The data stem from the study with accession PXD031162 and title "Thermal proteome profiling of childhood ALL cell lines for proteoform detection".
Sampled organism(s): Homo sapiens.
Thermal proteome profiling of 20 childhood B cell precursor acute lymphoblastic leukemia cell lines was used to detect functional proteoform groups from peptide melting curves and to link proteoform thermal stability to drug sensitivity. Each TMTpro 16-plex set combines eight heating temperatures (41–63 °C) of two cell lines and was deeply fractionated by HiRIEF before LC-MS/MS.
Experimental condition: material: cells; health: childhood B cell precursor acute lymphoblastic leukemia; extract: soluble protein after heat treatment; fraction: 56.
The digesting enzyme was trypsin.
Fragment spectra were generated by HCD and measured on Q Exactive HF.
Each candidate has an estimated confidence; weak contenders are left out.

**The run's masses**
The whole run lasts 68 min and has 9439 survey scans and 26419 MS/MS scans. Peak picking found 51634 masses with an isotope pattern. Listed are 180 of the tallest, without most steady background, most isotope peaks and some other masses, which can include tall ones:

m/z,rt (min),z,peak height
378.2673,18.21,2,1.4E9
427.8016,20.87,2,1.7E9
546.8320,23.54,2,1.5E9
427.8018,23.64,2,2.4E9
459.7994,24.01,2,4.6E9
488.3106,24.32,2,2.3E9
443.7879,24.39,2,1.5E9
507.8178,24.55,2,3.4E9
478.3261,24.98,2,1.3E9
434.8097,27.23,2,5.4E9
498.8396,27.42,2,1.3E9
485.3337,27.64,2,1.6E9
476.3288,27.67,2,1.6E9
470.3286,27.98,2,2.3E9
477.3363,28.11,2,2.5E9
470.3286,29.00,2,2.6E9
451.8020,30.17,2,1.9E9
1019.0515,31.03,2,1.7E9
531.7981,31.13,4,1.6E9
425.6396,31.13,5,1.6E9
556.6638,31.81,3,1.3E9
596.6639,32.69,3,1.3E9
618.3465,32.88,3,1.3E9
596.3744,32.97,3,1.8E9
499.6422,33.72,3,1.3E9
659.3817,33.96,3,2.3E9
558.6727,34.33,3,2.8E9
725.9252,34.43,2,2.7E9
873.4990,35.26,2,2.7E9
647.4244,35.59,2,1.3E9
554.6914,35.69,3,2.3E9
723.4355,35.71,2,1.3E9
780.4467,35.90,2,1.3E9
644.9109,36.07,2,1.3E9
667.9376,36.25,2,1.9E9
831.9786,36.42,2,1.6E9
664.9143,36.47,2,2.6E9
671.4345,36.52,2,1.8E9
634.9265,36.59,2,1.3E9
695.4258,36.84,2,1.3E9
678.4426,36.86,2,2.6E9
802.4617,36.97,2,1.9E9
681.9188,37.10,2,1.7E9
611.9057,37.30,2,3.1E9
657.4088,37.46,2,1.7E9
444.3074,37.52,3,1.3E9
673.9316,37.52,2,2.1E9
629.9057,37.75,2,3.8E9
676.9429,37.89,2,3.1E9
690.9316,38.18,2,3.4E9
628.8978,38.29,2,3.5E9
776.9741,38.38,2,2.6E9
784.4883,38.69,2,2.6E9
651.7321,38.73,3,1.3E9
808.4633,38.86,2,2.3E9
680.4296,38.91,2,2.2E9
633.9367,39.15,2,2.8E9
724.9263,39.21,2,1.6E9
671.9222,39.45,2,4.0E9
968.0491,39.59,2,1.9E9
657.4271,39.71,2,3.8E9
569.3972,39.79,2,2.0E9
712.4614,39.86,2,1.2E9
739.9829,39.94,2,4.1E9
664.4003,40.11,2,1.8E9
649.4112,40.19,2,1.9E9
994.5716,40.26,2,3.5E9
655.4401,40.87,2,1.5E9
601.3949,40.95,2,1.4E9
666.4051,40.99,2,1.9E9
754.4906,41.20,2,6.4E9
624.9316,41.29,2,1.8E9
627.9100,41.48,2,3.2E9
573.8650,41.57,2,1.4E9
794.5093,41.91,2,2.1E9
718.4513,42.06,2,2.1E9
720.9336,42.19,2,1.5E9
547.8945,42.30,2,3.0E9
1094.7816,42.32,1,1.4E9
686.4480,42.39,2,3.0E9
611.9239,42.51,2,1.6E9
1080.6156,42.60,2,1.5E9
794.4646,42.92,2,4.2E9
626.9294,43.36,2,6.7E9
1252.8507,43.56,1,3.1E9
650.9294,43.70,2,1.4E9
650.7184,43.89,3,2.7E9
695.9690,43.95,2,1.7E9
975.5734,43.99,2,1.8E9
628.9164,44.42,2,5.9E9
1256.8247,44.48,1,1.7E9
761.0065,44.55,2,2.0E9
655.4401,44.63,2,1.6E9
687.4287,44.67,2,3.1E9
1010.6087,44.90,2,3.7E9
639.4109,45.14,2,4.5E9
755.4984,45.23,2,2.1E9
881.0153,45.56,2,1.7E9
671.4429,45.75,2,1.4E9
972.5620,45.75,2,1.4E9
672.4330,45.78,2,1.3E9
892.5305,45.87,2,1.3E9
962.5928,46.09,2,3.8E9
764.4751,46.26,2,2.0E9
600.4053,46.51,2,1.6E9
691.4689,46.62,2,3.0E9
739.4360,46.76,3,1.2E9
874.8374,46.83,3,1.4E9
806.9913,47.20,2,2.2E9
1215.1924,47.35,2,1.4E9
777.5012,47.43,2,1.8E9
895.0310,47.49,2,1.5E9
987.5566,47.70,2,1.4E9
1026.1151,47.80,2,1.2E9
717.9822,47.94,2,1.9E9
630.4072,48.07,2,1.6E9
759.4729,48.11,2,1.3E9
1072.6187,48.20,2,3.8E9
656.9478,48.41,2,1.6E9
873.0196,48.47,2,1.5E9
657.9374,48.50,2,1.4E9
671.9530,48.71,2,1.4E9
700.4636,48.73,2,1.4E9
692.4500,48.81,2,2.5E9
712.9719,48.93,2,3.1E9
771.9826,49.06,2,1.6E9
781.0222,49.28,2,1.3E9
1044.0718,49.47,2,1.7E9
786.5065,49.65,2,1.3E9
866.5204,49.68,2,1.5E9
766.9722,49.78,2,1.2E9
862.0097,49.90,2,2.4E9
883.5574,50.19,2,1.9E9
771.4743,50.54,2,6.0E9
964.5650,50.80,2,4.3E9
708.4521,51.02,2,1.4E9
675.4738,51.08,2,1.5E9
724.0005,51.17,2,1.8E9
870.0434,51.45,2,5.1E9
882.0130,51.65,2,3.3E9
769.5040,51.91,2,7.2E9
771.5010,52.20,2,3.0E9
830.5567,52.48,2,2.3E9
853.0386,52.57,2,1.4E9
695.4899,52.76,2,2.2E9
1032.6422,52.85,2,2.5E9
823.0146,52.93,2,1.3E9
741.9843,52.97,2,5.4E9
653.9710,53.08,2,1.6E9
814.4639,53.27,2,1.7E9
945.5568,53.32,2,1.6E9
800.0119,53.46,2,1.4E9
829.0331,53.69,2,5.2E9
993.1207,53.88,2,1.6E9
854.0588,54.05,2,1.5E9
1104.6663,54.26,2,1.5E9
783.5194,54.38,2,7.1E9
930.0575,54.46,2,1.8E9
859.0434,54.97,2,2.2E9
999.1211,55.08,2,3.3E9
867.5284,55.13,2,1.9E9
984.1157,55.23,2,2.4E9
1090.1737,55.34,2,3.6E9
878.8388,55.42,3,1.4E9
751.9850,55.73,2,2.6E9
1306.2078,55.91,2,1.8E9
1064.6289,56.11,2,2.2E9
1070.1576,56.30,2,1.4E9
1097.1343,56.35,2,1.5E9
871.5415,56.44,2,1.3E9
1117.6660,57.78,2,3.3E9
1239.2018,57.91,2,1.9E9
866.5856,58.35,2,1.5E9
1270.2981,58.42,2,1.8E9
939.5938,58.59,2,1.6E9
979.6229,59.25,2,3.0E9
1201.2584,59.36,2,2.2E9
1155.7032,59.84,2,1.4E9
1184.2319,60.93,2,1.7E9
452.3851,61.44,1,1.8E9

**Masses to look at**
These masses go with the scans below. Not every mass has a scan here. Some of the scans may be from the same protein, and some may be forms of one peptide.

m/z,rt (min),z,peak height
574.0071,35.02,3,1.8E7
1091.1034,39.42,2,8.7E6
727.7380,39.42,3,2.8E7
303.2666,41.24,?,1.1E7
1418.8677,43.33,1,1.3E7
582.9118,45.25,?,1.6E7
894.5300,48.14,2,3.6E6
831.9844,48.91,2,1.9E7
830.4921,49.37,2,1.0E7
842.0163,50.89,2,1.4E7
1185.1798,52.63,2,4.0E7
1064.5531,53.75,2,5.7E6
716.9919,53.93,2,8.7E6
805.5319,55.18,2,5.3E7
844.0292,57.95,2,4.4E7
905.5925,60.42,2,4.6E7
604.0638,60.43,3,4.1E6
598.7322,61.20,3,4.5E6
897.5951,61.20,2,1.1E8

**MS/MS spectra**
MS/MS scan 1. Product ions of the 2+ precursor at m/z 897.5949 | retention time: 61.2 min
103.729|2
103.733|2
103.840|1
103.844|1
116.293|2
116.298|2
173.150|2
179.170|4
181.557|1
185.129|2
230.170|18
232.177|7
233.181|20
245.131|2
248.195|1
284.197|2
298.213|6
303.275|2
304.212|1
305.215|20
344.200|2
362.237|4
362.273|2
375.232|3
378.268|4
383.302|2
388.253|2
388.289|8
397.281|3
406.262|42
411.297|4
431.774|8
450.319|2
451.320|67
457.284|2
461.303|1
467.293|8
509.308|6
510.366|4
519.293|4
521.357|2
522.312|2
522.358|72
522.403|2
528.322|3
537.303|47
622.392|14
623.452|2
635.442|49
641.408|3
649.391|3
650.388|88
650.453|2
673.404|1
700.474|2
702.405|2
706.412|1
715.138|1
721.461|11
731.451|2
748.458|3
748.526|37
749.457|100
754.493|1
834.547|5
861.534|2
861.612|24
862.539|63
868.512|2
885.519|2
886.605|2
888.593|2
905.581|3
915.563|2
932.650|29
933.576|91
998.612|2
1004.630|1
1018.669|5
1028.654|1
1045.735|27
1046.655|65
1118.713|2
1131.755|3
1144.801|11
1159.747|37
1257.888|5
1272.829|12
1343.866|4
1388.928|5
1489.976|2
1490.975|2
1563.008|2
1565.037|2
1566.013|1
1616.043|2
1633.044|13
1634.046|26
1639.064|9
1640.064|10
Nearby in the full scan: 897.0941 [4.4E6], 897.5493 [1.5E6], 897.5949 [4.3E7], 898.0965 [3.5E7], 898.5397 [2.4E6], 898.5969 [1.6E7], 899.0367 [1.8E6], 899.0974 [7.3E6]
Annotated peaks:
b4: 749.457
b6: 933.576
b3: 650.388
y2: 522.358
y1: 451.320
b7: 1046.655
b5: 862.539
y3: 635.442
b2: 537.303
b1: 406.262
b8: 1159.747
y4: 748.526
y6: 932.650
y7: 1045.735
y5: 861.612
tag ion: 305.215
a3: 622.392
b9: 1272.829
a4: 721.461
y8: 1144.801
int LAL: 298.213
a2: 509.308
y10: 1388.928
y9: 1257.888
a7: 1018.669
a5: 834.547
b10: 1343.866
int LALL: 411.297
a1: 378.268
b2-H2O: 519.293
int LVLA: 397.281
a8: 1131.755
a6: 905.581
int LA: 185.129
int VLA: 284.197
b4-H2O: 731.451
prec-H2O(2+): 888.593
int MLV: 344.200
b6-H2O: 915.563
int ML: 245.131
int MLVL: 457.284
b7-H2O: 1028.654
Best match: [+304.2071]-TMLVLALLLAK[+304.2071]
Reliability: 99%
Not ruled out: none found
Source protein: BH3-interacting domain death agonist (BID, P55957)

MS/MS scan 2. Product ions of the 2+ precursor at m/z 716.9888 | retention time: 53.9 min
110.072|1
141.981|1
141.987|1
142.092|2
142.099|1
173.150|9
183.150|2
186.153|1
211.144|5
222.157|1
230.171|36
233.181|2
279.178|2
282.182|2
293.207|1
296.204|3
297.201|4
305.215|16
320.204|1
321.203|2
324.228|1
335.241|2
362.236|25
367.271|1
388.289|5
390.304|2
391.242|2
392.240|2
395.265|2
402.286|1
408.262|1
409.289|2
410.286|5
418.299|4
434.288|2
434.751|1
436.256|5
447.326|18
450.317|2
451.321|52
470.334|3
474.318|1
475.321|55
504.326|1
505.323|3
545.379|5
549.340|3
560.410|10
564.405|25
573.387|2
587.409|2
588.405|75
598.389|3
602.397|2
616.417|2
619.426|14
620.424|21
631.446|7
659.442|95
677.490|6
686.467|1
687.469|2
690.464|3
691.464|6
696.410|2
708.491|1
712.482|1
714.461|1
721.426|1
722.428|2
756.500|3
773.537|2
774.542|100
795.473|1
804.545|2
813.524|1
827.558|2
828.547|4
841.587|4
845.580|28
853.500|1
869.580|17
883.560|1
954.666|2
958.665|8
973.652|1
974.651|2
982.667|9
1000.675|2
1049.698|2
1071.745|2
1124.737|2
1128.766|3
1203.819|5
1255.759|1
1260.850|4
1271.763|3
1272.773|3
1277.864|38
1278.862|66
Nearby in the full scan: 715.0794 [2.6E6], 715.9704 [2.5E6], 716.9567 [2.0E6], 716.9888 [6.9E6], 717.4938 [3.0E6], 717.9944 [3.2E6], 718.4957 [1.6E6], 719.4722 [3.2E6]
Annotated peaks:
y4: 774.542
b4: 659.442
b3: 588.405
b2: 475.321
y1: 451.321
y5: 845.580
y2: 564.405
b1: 362.236
a2: 447.326
b6: 869.580
tag ion: 305.215
a3: 560.410
b7: 982.667
y6: 958.665
a4: 631.446
y3: 677.490
int PL: 211.144
a6: 841.587
y5-NH3: 828.547
b5: 756.500
y7: 1071.745
int PL-CO: 183.150
a7: 954.666
int LLAP: 395.265
int LAP: 282.182
int PLL: 324.228
Best match: [+304.2071]-GLLAPLLK[+304.2071]
Reliability: 90%
Not ruled out: none found
Source protein: Protein associated with UVRAG as autophagy enhancer (RUBCNL, Q9H714)

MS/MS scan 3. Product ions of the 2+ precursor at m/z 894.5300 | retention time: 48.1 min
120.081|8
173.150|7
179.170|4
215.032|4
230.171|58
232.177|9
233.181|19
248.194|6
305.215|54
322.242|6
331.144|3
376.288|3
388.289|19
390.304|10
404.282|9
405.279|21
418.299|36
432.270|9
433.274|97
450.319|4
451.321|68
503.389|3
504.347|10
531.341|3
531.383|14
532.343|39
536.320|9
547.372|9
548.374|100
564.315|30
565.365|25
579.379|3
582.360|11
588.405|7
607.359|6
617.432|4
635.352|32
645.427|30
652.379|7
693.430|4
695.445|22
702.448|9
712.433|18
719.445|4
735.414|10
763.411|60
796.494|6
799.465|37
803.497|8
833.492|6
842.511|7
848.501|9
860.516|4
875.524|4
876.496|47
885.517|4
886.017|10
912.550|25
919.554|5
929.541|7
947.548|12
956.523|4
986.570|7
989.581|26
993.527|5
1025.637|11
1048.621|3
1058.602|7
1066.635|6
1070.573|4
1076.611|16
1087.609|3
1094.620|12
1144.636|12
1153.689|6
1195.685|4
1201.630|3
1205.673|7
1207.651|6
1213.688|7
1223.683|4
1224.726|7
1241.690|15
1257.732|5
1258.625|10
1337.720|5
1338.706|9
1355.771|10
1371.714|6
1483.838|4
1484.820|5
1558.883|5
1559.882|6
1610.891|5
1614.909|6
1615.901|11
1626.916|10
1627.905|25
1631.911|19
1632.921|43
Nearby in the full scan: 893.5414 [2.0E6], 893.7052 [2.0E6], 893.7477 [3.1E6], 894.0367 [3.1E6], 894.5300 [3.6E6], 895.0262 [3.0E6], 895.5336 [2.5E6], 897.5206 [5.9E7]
Annotated peaks:
b1: 433.274
y1: 451.321
b4: 763.411
tag ion: 305.215
b5: 876.496
y4: 799.465
b3: 635.352
b2: 564.315
b6: 989.581
y5: 912.550
y2: 565.365
a1: 405.279
y3: 712.433
b7: 1076.611
y6: 1025.637
a4: 735.414
prec-NH3(2+): 886.017
y9: 1355.771
a2: 536.320
a5: 848.501
imm(F): 120.081
b8-H2O: 1205.673
b7-H2O: 1058.602
y8: 1224.726
y7: 1153.689
a3: 607.359
b9: 1337.720
a8: 1195.685
prec-H2O(2+): 885.517
b8: 1223.683
int MAQ: 331.144
a7: 1048.621
Best match: [+304.2071]-QMAQILSFNK[+304.2071]
Reliability: 90%
Not ruled out: none found
Source protein: Serpin B6 (SERPINB6, P35237)

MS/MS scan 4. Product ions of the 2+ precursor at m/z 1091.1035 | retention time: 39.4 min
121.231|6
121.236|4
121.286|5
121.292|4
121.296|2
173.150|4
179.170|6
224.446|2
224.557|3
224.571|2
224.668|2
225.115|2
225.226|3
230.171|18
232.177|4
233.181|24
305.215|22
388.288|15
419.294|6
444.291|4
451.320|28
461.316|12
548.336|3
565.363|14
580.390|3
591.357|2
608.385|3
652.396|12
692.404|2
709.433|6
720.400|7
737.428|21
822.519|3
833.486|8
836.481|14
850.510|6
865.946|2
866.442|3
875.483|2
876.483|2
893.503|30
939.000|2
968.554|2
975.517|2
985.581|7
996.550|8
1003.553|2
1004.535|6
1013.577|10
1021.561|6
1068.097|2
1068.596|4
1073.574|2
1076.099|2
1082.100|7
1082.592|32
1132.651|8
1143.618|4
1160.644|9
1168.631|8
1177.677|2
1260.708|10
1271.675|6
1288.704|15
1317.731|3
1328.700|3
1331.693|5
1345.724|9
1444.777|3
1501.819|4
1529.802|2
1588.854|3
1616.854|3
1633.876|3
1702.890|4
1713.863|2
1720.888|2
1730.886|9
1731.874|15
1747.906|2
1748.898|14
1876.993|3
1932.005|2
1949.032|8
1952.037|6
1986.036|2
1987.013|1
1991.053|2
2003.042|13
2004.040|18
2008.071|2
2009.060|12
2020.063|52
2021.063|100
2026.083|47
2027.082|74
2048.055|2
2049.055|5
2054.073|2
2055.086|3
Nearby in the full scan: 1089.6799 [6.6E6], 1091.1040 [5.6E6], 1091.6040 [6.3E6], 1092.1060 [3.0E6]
Annotated peaks:
prec-NH3(2+): 1082.592
y6: 893.503
y1: 451.320
tag ion: 305.215
b3: 737.428
b7: 1288.704
b12 iso1: 1731.874
y5: 836.481
y2: 565.363
b1: 461.316
y3: 652.396
a7: 1260.708
b5: 1013.577
b6: 1160.644
b8: 1345.724
b12: 1730.886
a6: 1132.651
y8: 1168.631
b4-NH3: 833.486
b5-NH3: 996.550
b3-NH3: 720.400
prec-H2O(2+): 1082.100
a5: 985.581
y7-NH3: 1004.535
b4: 850.510
a3: 709.433
b7-NH3: 1271.675
y7: 1021.561
y9: 1331.693
b6-NH3: 1143.618
a10: 1501.819
y12-H2O: 1702.890
a11: 1588.854
a2: 580.390
y10: 1444.777
b8-NH3: 1328.700
a8: 1317.731
b2: 608.385
a4: 822.519
b12(2+) iso1: 866.442
b11: 1616.854
y2-NH3: 548.336
b10: 1529.802
b2-NH3: 591.357
b12(2+): 865.946
y6-NH3: 876.483
y7-H2O: 1003.553
b12-NH3: 1713.863
y12: 1720.888
Best match: [+304.2071]-RFELYFQGPSSNK[+304.2071]
Reliability: 99%
Not ruled out: none found
Source protein: DNA replication licensing factor MCM7 (MCM7, P33993)

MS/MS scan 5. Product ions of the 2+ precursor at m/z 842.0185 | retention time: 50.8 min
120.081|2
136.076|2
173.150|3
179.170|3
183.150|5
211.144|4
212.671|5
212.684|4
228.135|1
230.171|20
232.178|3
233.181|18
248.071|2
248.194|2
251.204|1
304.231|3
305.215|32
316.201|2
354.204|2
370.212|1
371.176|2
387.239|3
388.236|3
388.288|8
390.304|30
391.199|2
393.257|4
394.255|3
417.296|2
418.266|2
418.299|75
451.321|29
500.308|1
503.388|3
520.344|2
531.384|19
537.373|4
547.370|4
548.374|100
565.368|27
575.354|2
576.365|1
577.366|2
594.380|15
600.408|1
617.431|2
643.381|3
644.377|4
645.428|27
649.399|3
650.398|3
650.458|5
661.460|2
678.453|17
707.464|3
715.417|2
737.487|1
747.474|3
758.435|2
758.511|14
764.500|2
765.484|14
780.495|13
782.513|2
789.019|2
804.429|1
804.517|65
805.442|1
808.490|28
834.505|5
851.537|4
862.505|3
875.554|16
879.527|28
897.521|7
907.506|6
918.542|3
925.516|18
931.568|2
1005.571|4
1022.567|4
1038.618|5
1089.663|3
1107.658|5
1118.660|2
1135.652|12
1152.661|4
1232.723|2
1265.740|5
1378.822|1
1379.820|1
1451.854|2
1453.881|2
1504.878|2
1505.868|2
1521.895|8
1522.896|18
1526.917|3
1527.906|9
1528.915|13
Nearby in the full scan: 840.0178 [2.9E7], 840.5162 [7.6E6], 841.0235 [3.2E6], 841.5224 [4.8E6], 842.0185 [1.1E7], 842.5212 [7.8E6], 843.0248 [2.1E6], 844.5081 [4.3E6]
Annotated peaks:
y2: 548.374
b1: 418.299
tag ion: 305.215
a1: 390.304
y1: 451.321
b2: 565.368
b5: 925.516
b3: 678.453
y4: 758.511
b4: 765.484
b7: 1135.652
a5: 897.521
b5-H2O: 907.506
int PI-CO: 183.150
a7: 1107.658
a3: 650.458
y6: 1005.571
a2: 537.373
b6: 1022.567
int PI: 211.144
b4-H2O: 747.474
y5: 918.542
y3: 661.460
int C[+57.0215]PI: 371.176
y7: 1118.660
int SC[+57.0215]: 248.071
imm(F): 120.081
a4: 737.487
Best match: [+304.2071]-LFLSC[+57.0215]PIPK[+304.2071]
Reliability: 90%
Not ruled out: none found
Source protein: Protein phosphatase methylesterase 1 (PPME1, Q9Y570)

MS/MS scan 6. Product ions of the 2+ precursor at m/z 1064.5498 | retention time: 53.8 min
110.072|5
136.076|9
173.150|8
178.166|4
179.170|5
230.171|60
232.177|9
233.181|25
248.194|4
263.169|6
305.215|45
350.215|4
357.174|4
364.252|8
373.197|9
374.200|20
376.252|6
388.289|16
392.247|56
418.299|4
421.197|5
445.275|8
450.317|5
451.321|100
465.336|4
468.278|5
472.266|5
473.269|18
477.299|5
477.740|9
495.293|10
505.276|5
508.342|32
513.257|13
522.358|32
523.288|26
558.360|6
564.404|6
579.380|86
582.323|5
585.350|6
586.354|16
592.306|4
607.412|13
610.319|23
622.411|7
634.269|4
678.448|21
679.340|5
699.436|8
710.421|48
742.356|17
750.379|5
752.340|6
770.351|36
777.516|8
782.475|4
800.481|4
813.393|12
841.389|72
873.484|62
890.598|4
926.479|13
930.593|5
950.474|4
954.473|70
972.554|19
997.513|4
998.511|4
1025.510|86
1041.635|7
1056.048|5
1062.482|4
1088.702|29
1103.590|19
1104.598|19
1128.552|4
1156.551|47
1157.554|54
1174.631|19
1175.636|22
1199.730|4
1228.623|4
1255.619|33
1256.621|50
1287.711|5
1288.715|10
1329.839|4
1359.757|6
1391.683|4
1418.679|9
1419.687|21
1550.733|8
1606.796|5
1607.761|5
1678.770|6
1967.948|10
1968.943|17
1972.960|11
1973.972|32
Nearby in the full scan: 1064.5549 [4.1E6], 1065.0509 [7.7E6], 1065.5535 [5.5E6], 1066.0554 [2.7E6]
Annotated peaks:
y1: 451.321
y3: 579.380
b7: 1025.510
b5: 841.389
b6: 954.473
y5: 873.484
b1: 392.247
b8 iso1: 1157.554
b9 iso1: 1256.621
y4: 710.421
b8: 1156.551
tag ion: 305.215
b4: 770.351
b9: 1255.619
y2: 522.358
b2: 523.288
b3: 610.319
y8 iso1: 1175.636
y6: 972.554
y7 iso1: 1104.598
y7: 1103.590
y8: 1174.631
a4: 742.356
a6: 926.479
a5: 813.393
a2: 495.293
imm(Y): 136.076
b10: 1418.679
a1: 364.252
b4-H2O: 752.340
a3: 582.323
b2-H2O: 505.276
prec-NH3(2+): 1056.048
y9: 1287.711
b3-H2O: 592.306
a7 iso1: 998.511
a8: 1128.552
a7: 997.513
Best match: [+304.2071]-SMSC[+57.0215]ALAMVYMGAK[+304.2071]
Reliability: 99%
Not ruled out: none found
Source protein: Serpin B6 (SERPINB6, P35237)

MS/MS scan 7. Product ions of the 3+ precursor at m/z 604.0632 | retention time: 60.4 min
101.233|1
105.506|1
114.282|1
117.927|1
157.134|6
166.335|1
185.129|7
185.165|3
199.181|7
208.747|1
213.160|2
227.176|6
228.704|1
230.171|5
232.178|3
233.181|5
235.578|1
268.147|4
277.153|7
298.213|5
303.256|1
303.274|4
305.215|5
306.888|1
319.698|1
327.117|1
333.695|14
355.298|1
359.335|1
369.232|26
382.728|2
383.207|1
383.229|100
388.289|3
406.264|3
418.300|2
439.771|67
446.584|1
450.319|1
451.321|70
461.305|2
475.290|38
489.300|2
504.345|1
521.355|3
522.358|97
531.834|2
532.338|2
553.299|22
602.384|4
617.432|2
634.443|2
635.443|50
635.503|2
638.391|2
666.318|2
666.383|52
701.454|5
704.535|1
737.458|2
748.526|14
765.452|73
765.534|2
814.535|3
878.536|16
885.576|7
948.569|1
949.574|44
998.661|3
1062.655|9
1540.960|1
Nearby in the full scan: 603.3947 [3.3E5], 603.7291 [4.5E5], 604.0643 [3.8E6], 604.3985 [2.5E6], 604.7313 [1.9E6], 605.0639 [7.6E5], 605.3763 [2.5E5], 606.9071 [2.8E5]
Relative to scan 1, the neutral mass is about 15.99 Da heavier. Shared peaks include that scan's b1, y1, y2, y3 and y4. Moved by the same mass: that scan's b2 to 553.299, b3 to 666.383, b4 to 765.452, b5 to 878.536, b6 to 949.574.
Annotated peaks:
y2: 522.358
b4: 765.452
y1: 451.321
b3: 666.383
y3: 635.443
b6: 949.574
b2: 553.299
b5: 878.536
y4: 748.526
b7: 1062.655
int LA: 185.129
int LL-CO: 199.181
b6-CH4SO: 885.576
int LL: 227.176
int LA-CO: 157.134
b4-CH4SO: 701.454
tag ion: 305.215
int LAL: 298.213
b3-CH4SO: 602.384
b1: 406.264
b5-CH4SO: 814.535
b7-CH4SO: 998.661
int LV-CO: 185.165
a3: 638.391
a4: 737.458
int LV: 213.160
b2-CH4SO: 489.300
y3-H2O: 617.432
y2-H2O: 504.345
Best match: [+304.2071]-TM[+15.9949]LVLALLLAK[+304.2071]
Reliability: 99%
Not ruled out: none found
Source protein: BH3-interacting domain death agonist (BID, P55957)

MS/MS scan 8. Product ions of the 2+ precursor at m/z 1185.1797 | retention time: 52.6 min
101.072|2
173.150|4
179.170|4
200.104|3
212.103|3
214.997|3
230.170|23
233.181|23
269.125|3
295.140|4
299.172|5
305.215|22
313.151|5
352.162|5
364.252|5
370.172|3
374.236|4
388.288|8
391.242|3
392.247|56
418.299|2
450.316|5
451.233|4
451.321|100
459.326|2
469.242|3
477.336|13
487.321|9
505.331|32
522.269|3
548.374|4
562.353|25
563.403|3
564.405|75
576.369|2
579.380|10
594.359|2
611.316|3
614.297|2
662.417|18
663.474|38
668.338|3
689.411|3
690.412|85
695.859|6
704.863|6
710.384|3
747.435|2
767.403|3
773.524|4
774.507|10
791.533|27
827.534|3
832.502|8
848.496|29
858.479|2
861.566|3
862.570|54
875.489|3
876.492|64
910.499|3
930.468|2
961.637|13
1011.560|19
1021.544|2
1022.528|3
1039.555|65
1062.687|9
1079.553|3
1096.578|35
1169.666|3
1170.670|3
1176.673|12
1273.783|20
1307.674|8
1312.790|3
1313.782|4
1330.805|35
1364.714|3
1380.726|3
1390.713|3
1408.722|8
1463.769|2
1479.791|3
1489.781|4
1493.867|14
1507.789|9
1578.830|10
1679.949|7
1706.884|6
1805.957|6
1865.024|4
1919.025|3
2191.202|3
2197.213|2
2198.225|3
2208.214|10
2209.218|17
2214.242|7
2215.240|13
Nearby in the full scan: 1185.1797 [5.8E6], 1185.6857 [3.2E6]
Annotated peaks:
y1: 451.321
b4: 690.412
y2: 564.405
b6: 1039.555
b5: 876.492
b1: 392.247
y5: 862.570
y3: 663.474
b7: 1096.578
y10: 1330.805
b2: 505.331
a5: 848.496
y4: 791.533
b3: 562.353
tag ion: 305.215
y9: 1273.783
a6: 1011.560
a4: 662.417
y11: 1493.867
y6: 961.637
a2: 477.336
prec-NH3(2+): 1176.673
b12: 1578.830
y4-NH3: 774.507
b11: 1507.789
y7: 1062.687
b2-H2O: 487.321
b10: 1408.722
b9: 1307.674
y12: 1679.949
b14: 1805.957
b13: 1706.884
int IGQ: 299.172
a1: 364.252
int PNT: 313.151
y10-NH3: 1313.782
int PNT-H2O: 295.140
b11-H2O: 1489.781
y4-H2O: 773.524
y14: 1865.024
b15: 1919.025
int PN: 212.103
b10-H2O: 1390.713
y10-H2O: 1312.790
int PNTVAQ: 611.316
b6-NH3: 1022.528
int GPNT: 370.172
int GPN: 269.125
b7-NH3: 1079.553
int AQ: 200.104
a10: 1380.726
a11: 1479.791
b6-H2O: 1021.544
b5-H2O: 858.479
y11(2+): 747.435
imm(Q): 101.072
Best match: [+304.2071]-SIGQWYGPNTVAQVLK[+304.2071]
Reliability: 99%
Not ruled out: none found
Source protein: Cysteine protease ATG4B (ATG4B, Q9Y4P1)

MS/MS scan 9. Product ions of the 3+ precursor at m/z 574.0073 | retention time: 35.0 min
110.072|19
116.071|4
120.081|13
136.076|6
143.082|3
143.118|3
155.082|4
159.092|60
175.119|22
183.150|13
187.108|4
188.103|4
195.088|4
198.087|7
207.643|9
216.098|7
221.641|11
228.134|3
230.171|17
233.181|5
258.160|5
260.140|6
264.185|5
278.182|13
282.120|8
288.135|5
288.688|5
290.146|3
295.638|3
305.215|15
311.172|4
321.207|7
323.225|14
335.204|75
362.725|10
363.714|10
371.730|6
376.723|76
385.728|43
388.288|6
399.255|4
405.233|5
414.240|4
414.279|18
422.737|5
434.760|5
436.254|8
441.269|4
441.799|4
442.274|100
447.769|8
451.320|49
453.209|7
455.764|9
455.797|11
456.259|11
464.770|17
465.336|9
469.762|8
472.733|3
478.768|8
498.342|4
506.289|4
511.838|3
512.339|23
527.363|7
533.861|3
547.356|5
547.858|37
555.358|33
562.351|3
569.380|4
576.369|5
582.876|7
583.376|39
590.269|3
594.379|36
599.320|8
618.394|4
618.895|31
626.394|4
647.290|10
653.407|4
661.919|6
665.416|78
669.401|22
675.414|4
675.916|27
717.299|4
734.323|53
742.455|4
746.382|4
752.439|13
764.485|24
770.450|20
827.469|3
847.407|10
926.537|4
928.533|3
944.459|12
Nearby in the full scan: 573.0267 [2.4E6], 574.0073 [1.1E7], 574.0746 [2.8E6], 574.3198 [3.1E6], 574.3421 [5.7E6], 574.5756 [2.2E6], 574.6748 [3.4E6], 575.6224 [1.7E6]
Annotated peaks:
b1: 442.274
y3: 665.416
b4-H2O(2+): 376.723
b3(2+): 335.204
imm(W): 159.092
y1: 451.320
b4(2+): 385.728
y2: 594.379
b2: 555.358
y4: 764.485
b3: 669.401
b4: 770.450
imm(H): 110.072
a1: 414.279
tag ion: 305.215
b4-H2O: 752.439
b2(2+): 278.182
b1(2+): 221.641
b5-H2O(2+): 469.762
b5(2+): 478.768
a2: 527.363
int NT-H2O: 198.087
int NT: 216.098
int TW-CO: 260.140
int TW: 288.135
y2-H2O(2+): 288.688
y2-H2O: 576.369
a4: 742.455
int NT-CO: 188.103
int IN: 228.134
Best match: [+304.2071]-HINTWVAE[+14.0157]K[+304.2071]
Reliability: 90%
Not ruled out: none found
Source protein: Serpin B6 (SERPINB6, P35237)

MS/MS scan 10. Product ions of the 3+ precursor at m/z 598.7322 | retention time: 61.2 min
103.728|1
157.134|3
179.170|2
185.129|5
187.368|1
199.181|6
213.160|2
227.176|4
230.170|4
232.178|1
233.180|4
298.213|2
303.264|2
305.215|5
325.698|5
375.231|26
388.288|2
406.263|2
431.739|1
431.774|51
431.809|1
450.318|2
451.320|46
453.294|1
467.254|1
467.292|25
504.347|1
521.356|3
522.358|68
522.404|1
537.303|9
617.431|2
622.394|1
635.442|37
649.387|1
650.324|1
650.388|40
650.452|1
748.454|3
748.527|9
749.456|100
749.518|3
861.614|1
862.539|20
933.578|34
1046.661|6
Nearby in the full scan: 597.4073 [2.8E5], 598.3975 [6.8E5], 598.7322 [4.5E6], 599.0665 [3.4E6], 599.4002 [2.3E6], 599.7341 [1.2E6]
Same neutral mass as scan 1, in a different charge state and at about the same time. The peaks in common include that scan's b5, b6, b7, y1, y2, y3, y4 and y5.
Annotated peaks:
b4: 749.456
y2: 522.358
y1: 451.320
b3: 650.388
y3: 635.442
b6: 933.578
b5: 862.539
y4: 748.527
b2: 537.303
int LL-CO: 199.181
b7: 1046.661
int LA: 185.129
tag ion: 305.215
int LL: 227.176
int LA-CO: 157.134
b1: 406.263
int LAL: 298.213
y3-H2O: 617.431
int LV: 213.160
a3: 622.394
y5: 861.614
y2-H2O: 504.347
Best match: [+304.2071]-TMLVLALLLAK[+304.2071]
Reliability: 99%
Not ruled out: none found
Source protein: BH3-interacting domain death agonist (BID, P55957)

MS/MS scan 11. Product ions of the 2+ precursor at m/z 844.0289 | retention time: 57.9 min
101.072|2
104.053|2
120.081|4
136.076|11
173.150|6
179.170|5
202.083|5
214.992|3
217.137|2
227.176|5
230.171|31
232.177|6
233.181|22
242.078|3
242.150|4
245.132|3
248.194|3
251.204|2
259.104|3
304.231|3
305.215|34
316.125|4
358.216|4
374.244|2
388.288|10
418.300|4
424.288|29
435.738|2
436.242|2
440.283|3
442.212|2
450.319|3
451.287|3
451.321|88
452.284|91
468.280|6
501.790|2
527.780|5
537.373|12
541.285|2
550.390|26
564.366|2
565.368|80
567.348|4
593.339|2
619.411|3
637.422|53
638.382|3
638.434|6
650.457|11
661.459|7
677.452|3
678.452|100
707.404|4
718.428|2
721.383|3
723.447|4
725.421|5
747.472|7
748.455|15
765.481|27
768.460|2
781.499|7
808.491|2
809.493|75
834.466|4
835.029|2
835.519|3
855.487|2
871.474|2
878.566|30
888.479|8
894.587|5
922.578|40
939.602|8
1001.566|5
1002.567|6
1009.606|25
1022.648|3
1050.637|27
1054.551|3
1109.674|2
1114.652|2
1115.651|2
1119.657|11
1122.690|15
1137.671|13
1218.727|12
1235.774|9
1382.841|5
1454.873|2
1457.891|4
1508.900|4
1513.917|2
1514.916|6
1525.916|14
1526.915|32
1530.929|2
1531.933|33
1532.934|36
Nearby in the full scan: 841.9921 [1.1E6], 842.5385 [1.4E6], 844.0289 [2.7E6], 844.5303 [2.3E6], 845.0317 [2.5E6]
Annotated peaks:
b3: 678.452
b1: 452.284
y1: 451.321
b2: 565.368
b4: 809.493
y3: 637.422
b5: 922.578
tag ion: 305.215
y5: 878.566
a1: 424.288
b6: 1050.637
y4: 765.481
y2: 550.390
y6: 1009.606
y7: 1122.690
y4-NH3: 748.455
b7: 1137.671
b8-H2O: 1218.727
a2: 537.373
b7-H2O: 1119.657
a3: 650.457
y8: 1235.774
a4: 781.499
y4-H2O: 747.472
a5: 894.587
int LL: 227.176
int LLM: 358.216
int LQ: 242.150
imm(F): 120.081
int LM: 245.132
a6: 1022.648
prec-NH3(2+): 835.519
y3-H2O: 619.411
imm(Q): 101.072
int LM-CO: 217.137
a7: 1109.674
prec-H2O(2+): 835.029
imm(M): 104.053
Best match: [+304.2071]-FLLMLQSVK[+304.2071]
Reliability: 99%
Not ruled out: none found
Source protein: N-alpha-acetyltransferase 15, NatA auxiliary subunit (NAA15, Q9BXJ9) (or a close relative)

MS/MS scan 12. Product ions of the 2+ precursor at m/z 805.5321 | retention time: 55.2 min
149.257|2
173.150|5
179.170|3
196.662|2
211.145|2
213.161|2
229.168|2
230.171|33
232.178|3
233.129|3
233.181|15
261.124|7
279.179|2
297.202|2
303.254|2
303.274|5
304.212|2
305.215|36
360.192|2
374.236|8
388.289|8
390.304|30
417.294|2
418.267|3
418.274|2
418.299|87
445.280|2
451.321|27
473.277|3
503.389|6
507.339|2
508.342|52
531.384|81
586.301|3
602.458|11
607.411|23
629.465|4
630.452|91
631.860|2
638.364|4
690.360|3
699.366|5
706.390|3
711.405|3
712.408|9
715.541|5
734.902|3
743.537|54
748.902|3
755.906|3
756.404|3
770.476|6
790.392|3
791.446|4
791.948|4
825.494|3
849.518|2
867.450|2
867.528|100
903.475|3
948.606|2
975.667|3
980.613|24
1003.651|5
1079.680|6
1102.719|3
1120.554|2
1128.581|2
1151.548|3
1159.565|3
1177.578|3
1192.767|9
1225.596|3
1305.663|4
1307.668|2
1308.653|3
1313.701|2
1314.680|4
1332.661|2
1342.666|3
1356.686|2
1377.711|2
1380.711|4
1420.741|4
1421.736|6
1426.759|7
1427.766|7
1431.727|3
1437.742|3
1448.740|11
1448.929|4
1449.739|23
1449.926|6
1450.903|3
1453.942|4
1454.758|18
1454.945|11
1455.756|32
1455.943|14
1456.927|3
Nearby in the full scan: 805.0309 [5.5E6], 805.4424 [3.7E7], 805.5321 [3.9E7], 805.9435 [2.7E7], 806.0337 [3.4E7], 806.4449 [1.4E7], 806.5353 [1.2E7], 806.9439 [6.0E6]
Annotated peaks:
y5: 867.528
b3: 630.452
b1: 418.299
b2: 531.384
b4: 743.537
y2: 508.342
tag ion: 305.215
a1: 390.304
y1: 451.321
y6: 980.613
y3: 607.411
a3: 602.458
y8: 1192.767
int PY: 261.124
y4: 770.476
y7: 1079.680
a2: 503.389
a4: 715.541
b6: 1003.651
b7: 1102.719
int VLPY: 473.277
int PY-CO: 233.129
int PYV: 360.192
int LV: 213.161
int LP: 211.145
Best match: [+304.2071]-ILVLPYVGK[+304.2071]
Reliability: 99%
Not ruled out: none found
Source protein: Serpin B6 (SERPINB6, P35237)

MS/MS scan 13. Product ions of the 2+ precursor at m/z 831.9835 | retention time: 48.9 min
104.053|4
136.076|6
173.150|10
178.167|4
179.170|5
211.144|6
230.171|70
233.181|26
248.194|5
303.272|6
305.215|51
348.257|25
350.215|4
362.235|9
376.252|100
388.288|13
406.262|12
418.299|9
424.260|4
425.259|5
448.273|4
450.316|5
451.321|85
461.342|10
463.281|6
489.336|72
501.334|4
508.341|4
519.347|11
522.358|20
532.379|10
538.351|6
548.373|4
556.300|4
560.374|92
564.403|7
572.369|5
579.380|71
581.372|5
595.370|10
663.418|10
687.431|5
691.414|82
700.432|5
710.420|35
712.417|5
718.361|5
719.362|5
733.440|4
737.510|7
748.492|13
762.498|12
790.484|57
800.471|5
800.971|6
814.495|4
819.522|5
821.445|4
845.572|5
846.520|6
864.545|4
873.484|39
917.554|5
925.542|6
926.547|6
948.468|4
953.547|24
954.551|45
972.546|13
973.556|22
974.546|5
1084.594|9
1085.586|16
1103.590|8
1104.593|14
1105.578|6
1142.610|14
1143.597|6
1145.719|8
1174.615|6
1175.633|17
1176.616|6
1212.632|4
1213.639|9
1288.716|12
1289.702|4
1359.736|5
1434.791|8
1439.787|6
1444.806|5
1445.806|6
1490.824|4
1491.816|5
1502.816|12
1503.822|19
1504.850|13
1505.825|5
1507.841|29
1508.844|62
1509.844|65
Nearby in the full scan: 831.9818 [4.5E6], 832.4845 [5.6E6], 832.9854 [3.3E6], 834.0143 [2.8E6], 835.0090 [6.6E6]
Relative to scan 6, the neutral mass is about 465.13 Da lighter. The peaks in common include scan 6's y1, y2, y3, y4, y5, y6 and y7. Moved by the same mass: scan 6's b5 to 376.252 (b1 here), b6 to 489.336 (b2 here), b7 to 560.374 (b3 here), b8 to 691.414 (b4 here), b9 to 790.484 (b5 here).
Annotated peaks:
b1: 376.252
b3: 560.374
y1: 451.321
b4: 691.414
b2: 489.336
y3: 579.380
b5: 790.484
tag ion: 305.215
y5: 873.484
y4: 710.420
a1: 348.257
b6: 953.547
y2: 522.358
y6: 972.546
a2: 461.342
a3: 532.379
a4: 663.418
b7: 1084.594
y7: 1103.590
imm(Y): 136.076
imm(M): 104.053
Best match: [+304.2071]-ALAMVYMGAK[+304.2071]
Reliability: 99%
Not ruled out: none found
Source protein: Serpin B6 (SERPINB6, P35237)

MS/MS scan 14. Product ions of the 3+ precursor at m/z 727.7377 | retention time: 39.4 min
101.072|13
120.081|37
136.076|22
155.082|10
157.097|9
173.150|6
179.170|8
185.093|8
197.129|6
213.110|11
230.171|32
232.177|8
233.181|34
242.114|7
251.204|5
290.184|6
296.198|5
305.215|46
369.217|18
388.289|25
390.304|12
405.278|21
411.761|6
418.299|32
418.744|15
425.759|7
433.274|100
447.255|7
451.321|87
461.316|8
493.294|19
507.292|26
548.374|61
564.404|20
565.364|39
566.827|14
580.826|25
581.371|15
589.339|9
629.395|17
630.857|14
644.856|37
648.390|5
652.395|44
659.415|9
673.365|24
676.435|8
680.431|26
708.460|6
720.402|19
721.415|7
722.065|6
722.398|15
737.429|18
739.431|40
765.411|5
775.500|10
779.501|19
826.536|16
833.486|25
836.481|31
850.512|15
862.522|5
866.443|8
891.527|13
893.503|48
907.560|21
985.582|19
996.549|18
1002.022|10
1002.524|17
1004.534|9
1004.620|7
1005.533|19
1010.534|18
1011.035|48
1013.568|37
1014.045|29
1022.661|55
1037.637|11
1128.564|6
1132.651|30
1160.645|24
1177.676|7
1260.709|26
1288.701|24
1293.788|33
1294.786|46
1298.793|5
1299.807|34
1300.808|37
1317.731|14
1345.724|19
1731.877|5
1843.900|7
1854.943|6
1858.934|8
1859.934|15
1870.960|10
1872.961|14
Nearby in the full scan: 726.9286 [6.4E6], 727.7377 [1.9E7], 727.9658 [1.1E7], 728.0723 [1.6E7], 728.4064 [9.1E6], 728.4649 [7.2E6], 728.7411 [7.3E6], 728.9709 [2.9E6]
The same neutral mass as scan 4, in a different charge state and at about the same time. Recurring here: scan 4's b6, b7, b8, y1, y2, y3, y5 and y6.
Annotated peaks:
y1: 451.321
y6: 893.503
tag ion: 305.215
y3: 652.395
y4: 739.431
y2: 565.364
b7(2+): 644.856
b5: 1013.568
imm(F): 120.081
y5: 836.481
a6: 1132.651
a7: 1260.709
b5(2+): 507.292
b6(2+): 580.826
b4-NH3: 833.486
b8(2+): 673.365
b7: 1288.701
b6: 1160.645
imm(Y): 136.076
a5: 985.582
b8: 1345.724
b3-NH3: 720.402
b5-NH3: 996.549
b3: 737.429
b3(2+): 369.217
b4: 850.512
y5(2+): 418.744
y4-NH3: 722.398
a8: 1317.731
imm(Q): 101.072
y7-NH3: 1004.534
b1: 461.316
b4(2+): 425.759
int GPS: 242.114
y4-H2O: 721.415
y6(2+): 447.255
prec-NH3(3+): 722.065
b10(2+): 765.411
Best match: [+304.2071]-RFELYFQGPSSNK[+304.2071]
Reliability: 99%
Not ruled out: none found
Source protein: DNA replication licensing factor MCM7 (MCM7, P33993)

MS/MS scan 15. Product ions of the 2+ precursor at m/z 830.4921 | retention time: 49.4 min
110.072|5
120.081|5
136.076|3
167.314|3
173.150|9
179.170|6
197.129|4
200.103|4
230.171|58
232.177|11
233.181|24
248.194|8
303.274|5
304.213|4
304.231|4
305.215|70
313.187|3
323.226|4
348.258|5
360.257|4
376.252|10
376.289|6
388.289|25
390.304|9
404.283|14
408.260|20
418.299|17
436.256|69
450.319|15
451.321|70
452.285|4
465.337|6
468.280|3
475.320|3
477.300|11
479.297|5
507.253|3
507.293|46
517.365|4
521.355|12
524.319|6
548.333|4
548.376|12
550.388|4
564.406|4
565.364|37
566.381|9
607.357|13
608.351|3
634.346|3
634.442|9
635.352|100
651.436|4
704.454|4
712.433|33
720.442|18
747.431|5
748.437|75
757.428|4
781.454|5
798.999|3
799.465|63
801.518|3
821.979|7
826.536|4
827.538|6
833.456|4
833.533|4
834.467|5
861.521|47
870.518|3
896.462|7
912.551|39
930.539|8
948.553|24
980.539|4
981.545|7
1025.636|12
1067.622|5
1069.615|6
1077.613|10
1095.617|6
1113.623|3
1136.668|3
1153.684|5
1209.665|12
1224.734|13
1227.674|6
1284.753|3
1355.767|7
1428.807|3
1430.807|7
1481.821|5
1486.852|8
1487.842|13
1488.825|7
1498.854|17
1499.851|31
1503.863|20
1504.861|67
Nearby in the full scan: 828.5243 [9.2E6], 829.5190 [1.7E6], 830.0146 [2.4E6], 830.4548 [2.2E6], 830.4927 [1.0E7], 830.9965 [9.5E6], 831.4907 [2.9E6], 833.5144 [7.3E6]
Compared with scan 3, this peptide measures about 128.08 Da lighter. Recurring here: scan 3's y1, y2, y3, y4, y5, y6, y7 and y8. Moved by the same mass: scan 3's b5 to 748.437 (b4 here), b6 to 861.521 (b5 here), b7 to 948.553 (b6 here), b8 to 1095.617 (b7 here), b9 to 1209.665 (b8 here).
Annotated peaks:
b3: 635.352
b4: 748.437
y1: 451.321
tag ion: 305.215
b1: 436.256
y4: 799.465
b5: 861.521
b2: 507.293
y5: 912.551
y2: 565.364
y3: 712.433
b6: 948.553
a1: 408.260
a4: 720.442
a3: 607.357
y8: 1224.734
b8: 1209.665
y6: 1025.636
b7-H2O: 1077.613
b6-H2O: 930.539
prec-NH3(2+): 821.979
b7: 1095.617
a2: 479.297
y7: 1153.684
y4-H2O: 781.454
a7: 1067.622
imm(F): 120.081
y2-NH3: 548.333
int AQ: 200.103
int AQI: 313.187
y7-NH3: 1136.668
Best match: [+304.2071]-MAQILSFNK[+304.2071]
Reliability: 99%
Not ruled out: none found
Source protein: Serpin B6 (SERPINB6, P35237)

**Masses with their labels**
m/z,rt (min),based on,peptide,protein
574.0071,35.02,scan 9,[+304.2071]-HINTWVAE[+14.0157]K[+304.2071],SERPINB6
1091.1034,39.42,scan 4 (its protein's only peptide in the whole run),[+304.2071]-RFELYFQGPSSNK[+304.2071],MCM7 (rests on one peptide)
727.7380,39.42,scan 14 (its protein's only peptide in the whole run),[+304.2071]-RFELYFQGPSSNK[+304.2071],MCM7 (rests on one peptide)
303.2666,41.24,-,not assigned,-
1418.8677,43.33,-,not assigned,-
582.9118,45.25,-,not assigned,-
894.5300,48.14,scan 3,[+304.2071]-QMAQILSFNK[+304.2071],SERPINB6
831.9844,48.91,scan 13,[+304.2071]-ALAMVYMGAK[+304.2071],SERPINB6
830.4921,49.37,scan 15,[+304.2071]-MAQILSFNK[+304.2071],SERPINB6
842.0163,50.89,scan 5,[+304.2071]-LFLSC[+57.0215]PIPK[+304.2071],PPME1
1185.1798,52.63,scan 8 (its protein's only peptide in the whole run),[+304.2071]-SIGQWYGPNTVAQVLK[+304.2071],ATG4B (rests on one peptide)
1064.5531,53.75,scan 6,[+304.2071]-SMSC[+57.0215]ALAMVYMGAK[+304.2071],SERPINB6
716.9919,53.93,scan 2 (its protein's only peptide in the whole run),[+304.2071]-GLLAPLLK[+304.2071],RUBCNL (rests on one peptide)
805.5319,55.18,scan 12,[+304.2071]-ILVLPYVGK[+304.2071],SERPINB6
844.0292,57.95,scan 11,[+304.2071]-FLLMLQSVK[+304.2071],NAA15 (or a close relative)
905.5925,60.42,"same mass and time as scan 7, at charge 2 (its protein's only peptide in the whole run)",[+304.2071]-TM[+15.9949]LVLALLLAK[+304.2071],BID (rests on one peptide)
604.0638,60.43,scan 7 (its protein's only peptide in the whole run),[+304.2071]-TM[+15.9949]LVLALLLAK[+304.2071],BID (rests on one peptide)
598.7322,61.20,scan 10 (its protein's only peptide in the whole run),[+304.2071]-TMLVLALLLAK[+304.2071],BID (rests on one peptide)
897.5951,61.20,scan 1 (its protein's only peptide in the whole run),[+304.2071]-TMLVLALLLAK[+304.2071],BID (rests on one peptide)

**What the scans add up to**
- Scans 3, 6, 9, 12, 13 and 15: 6 peptides of Serpin B6 (SERPINB6, P35237). These scans cover residues 33-46, 52-61, 133-141 and 218-226 of its 376 residues.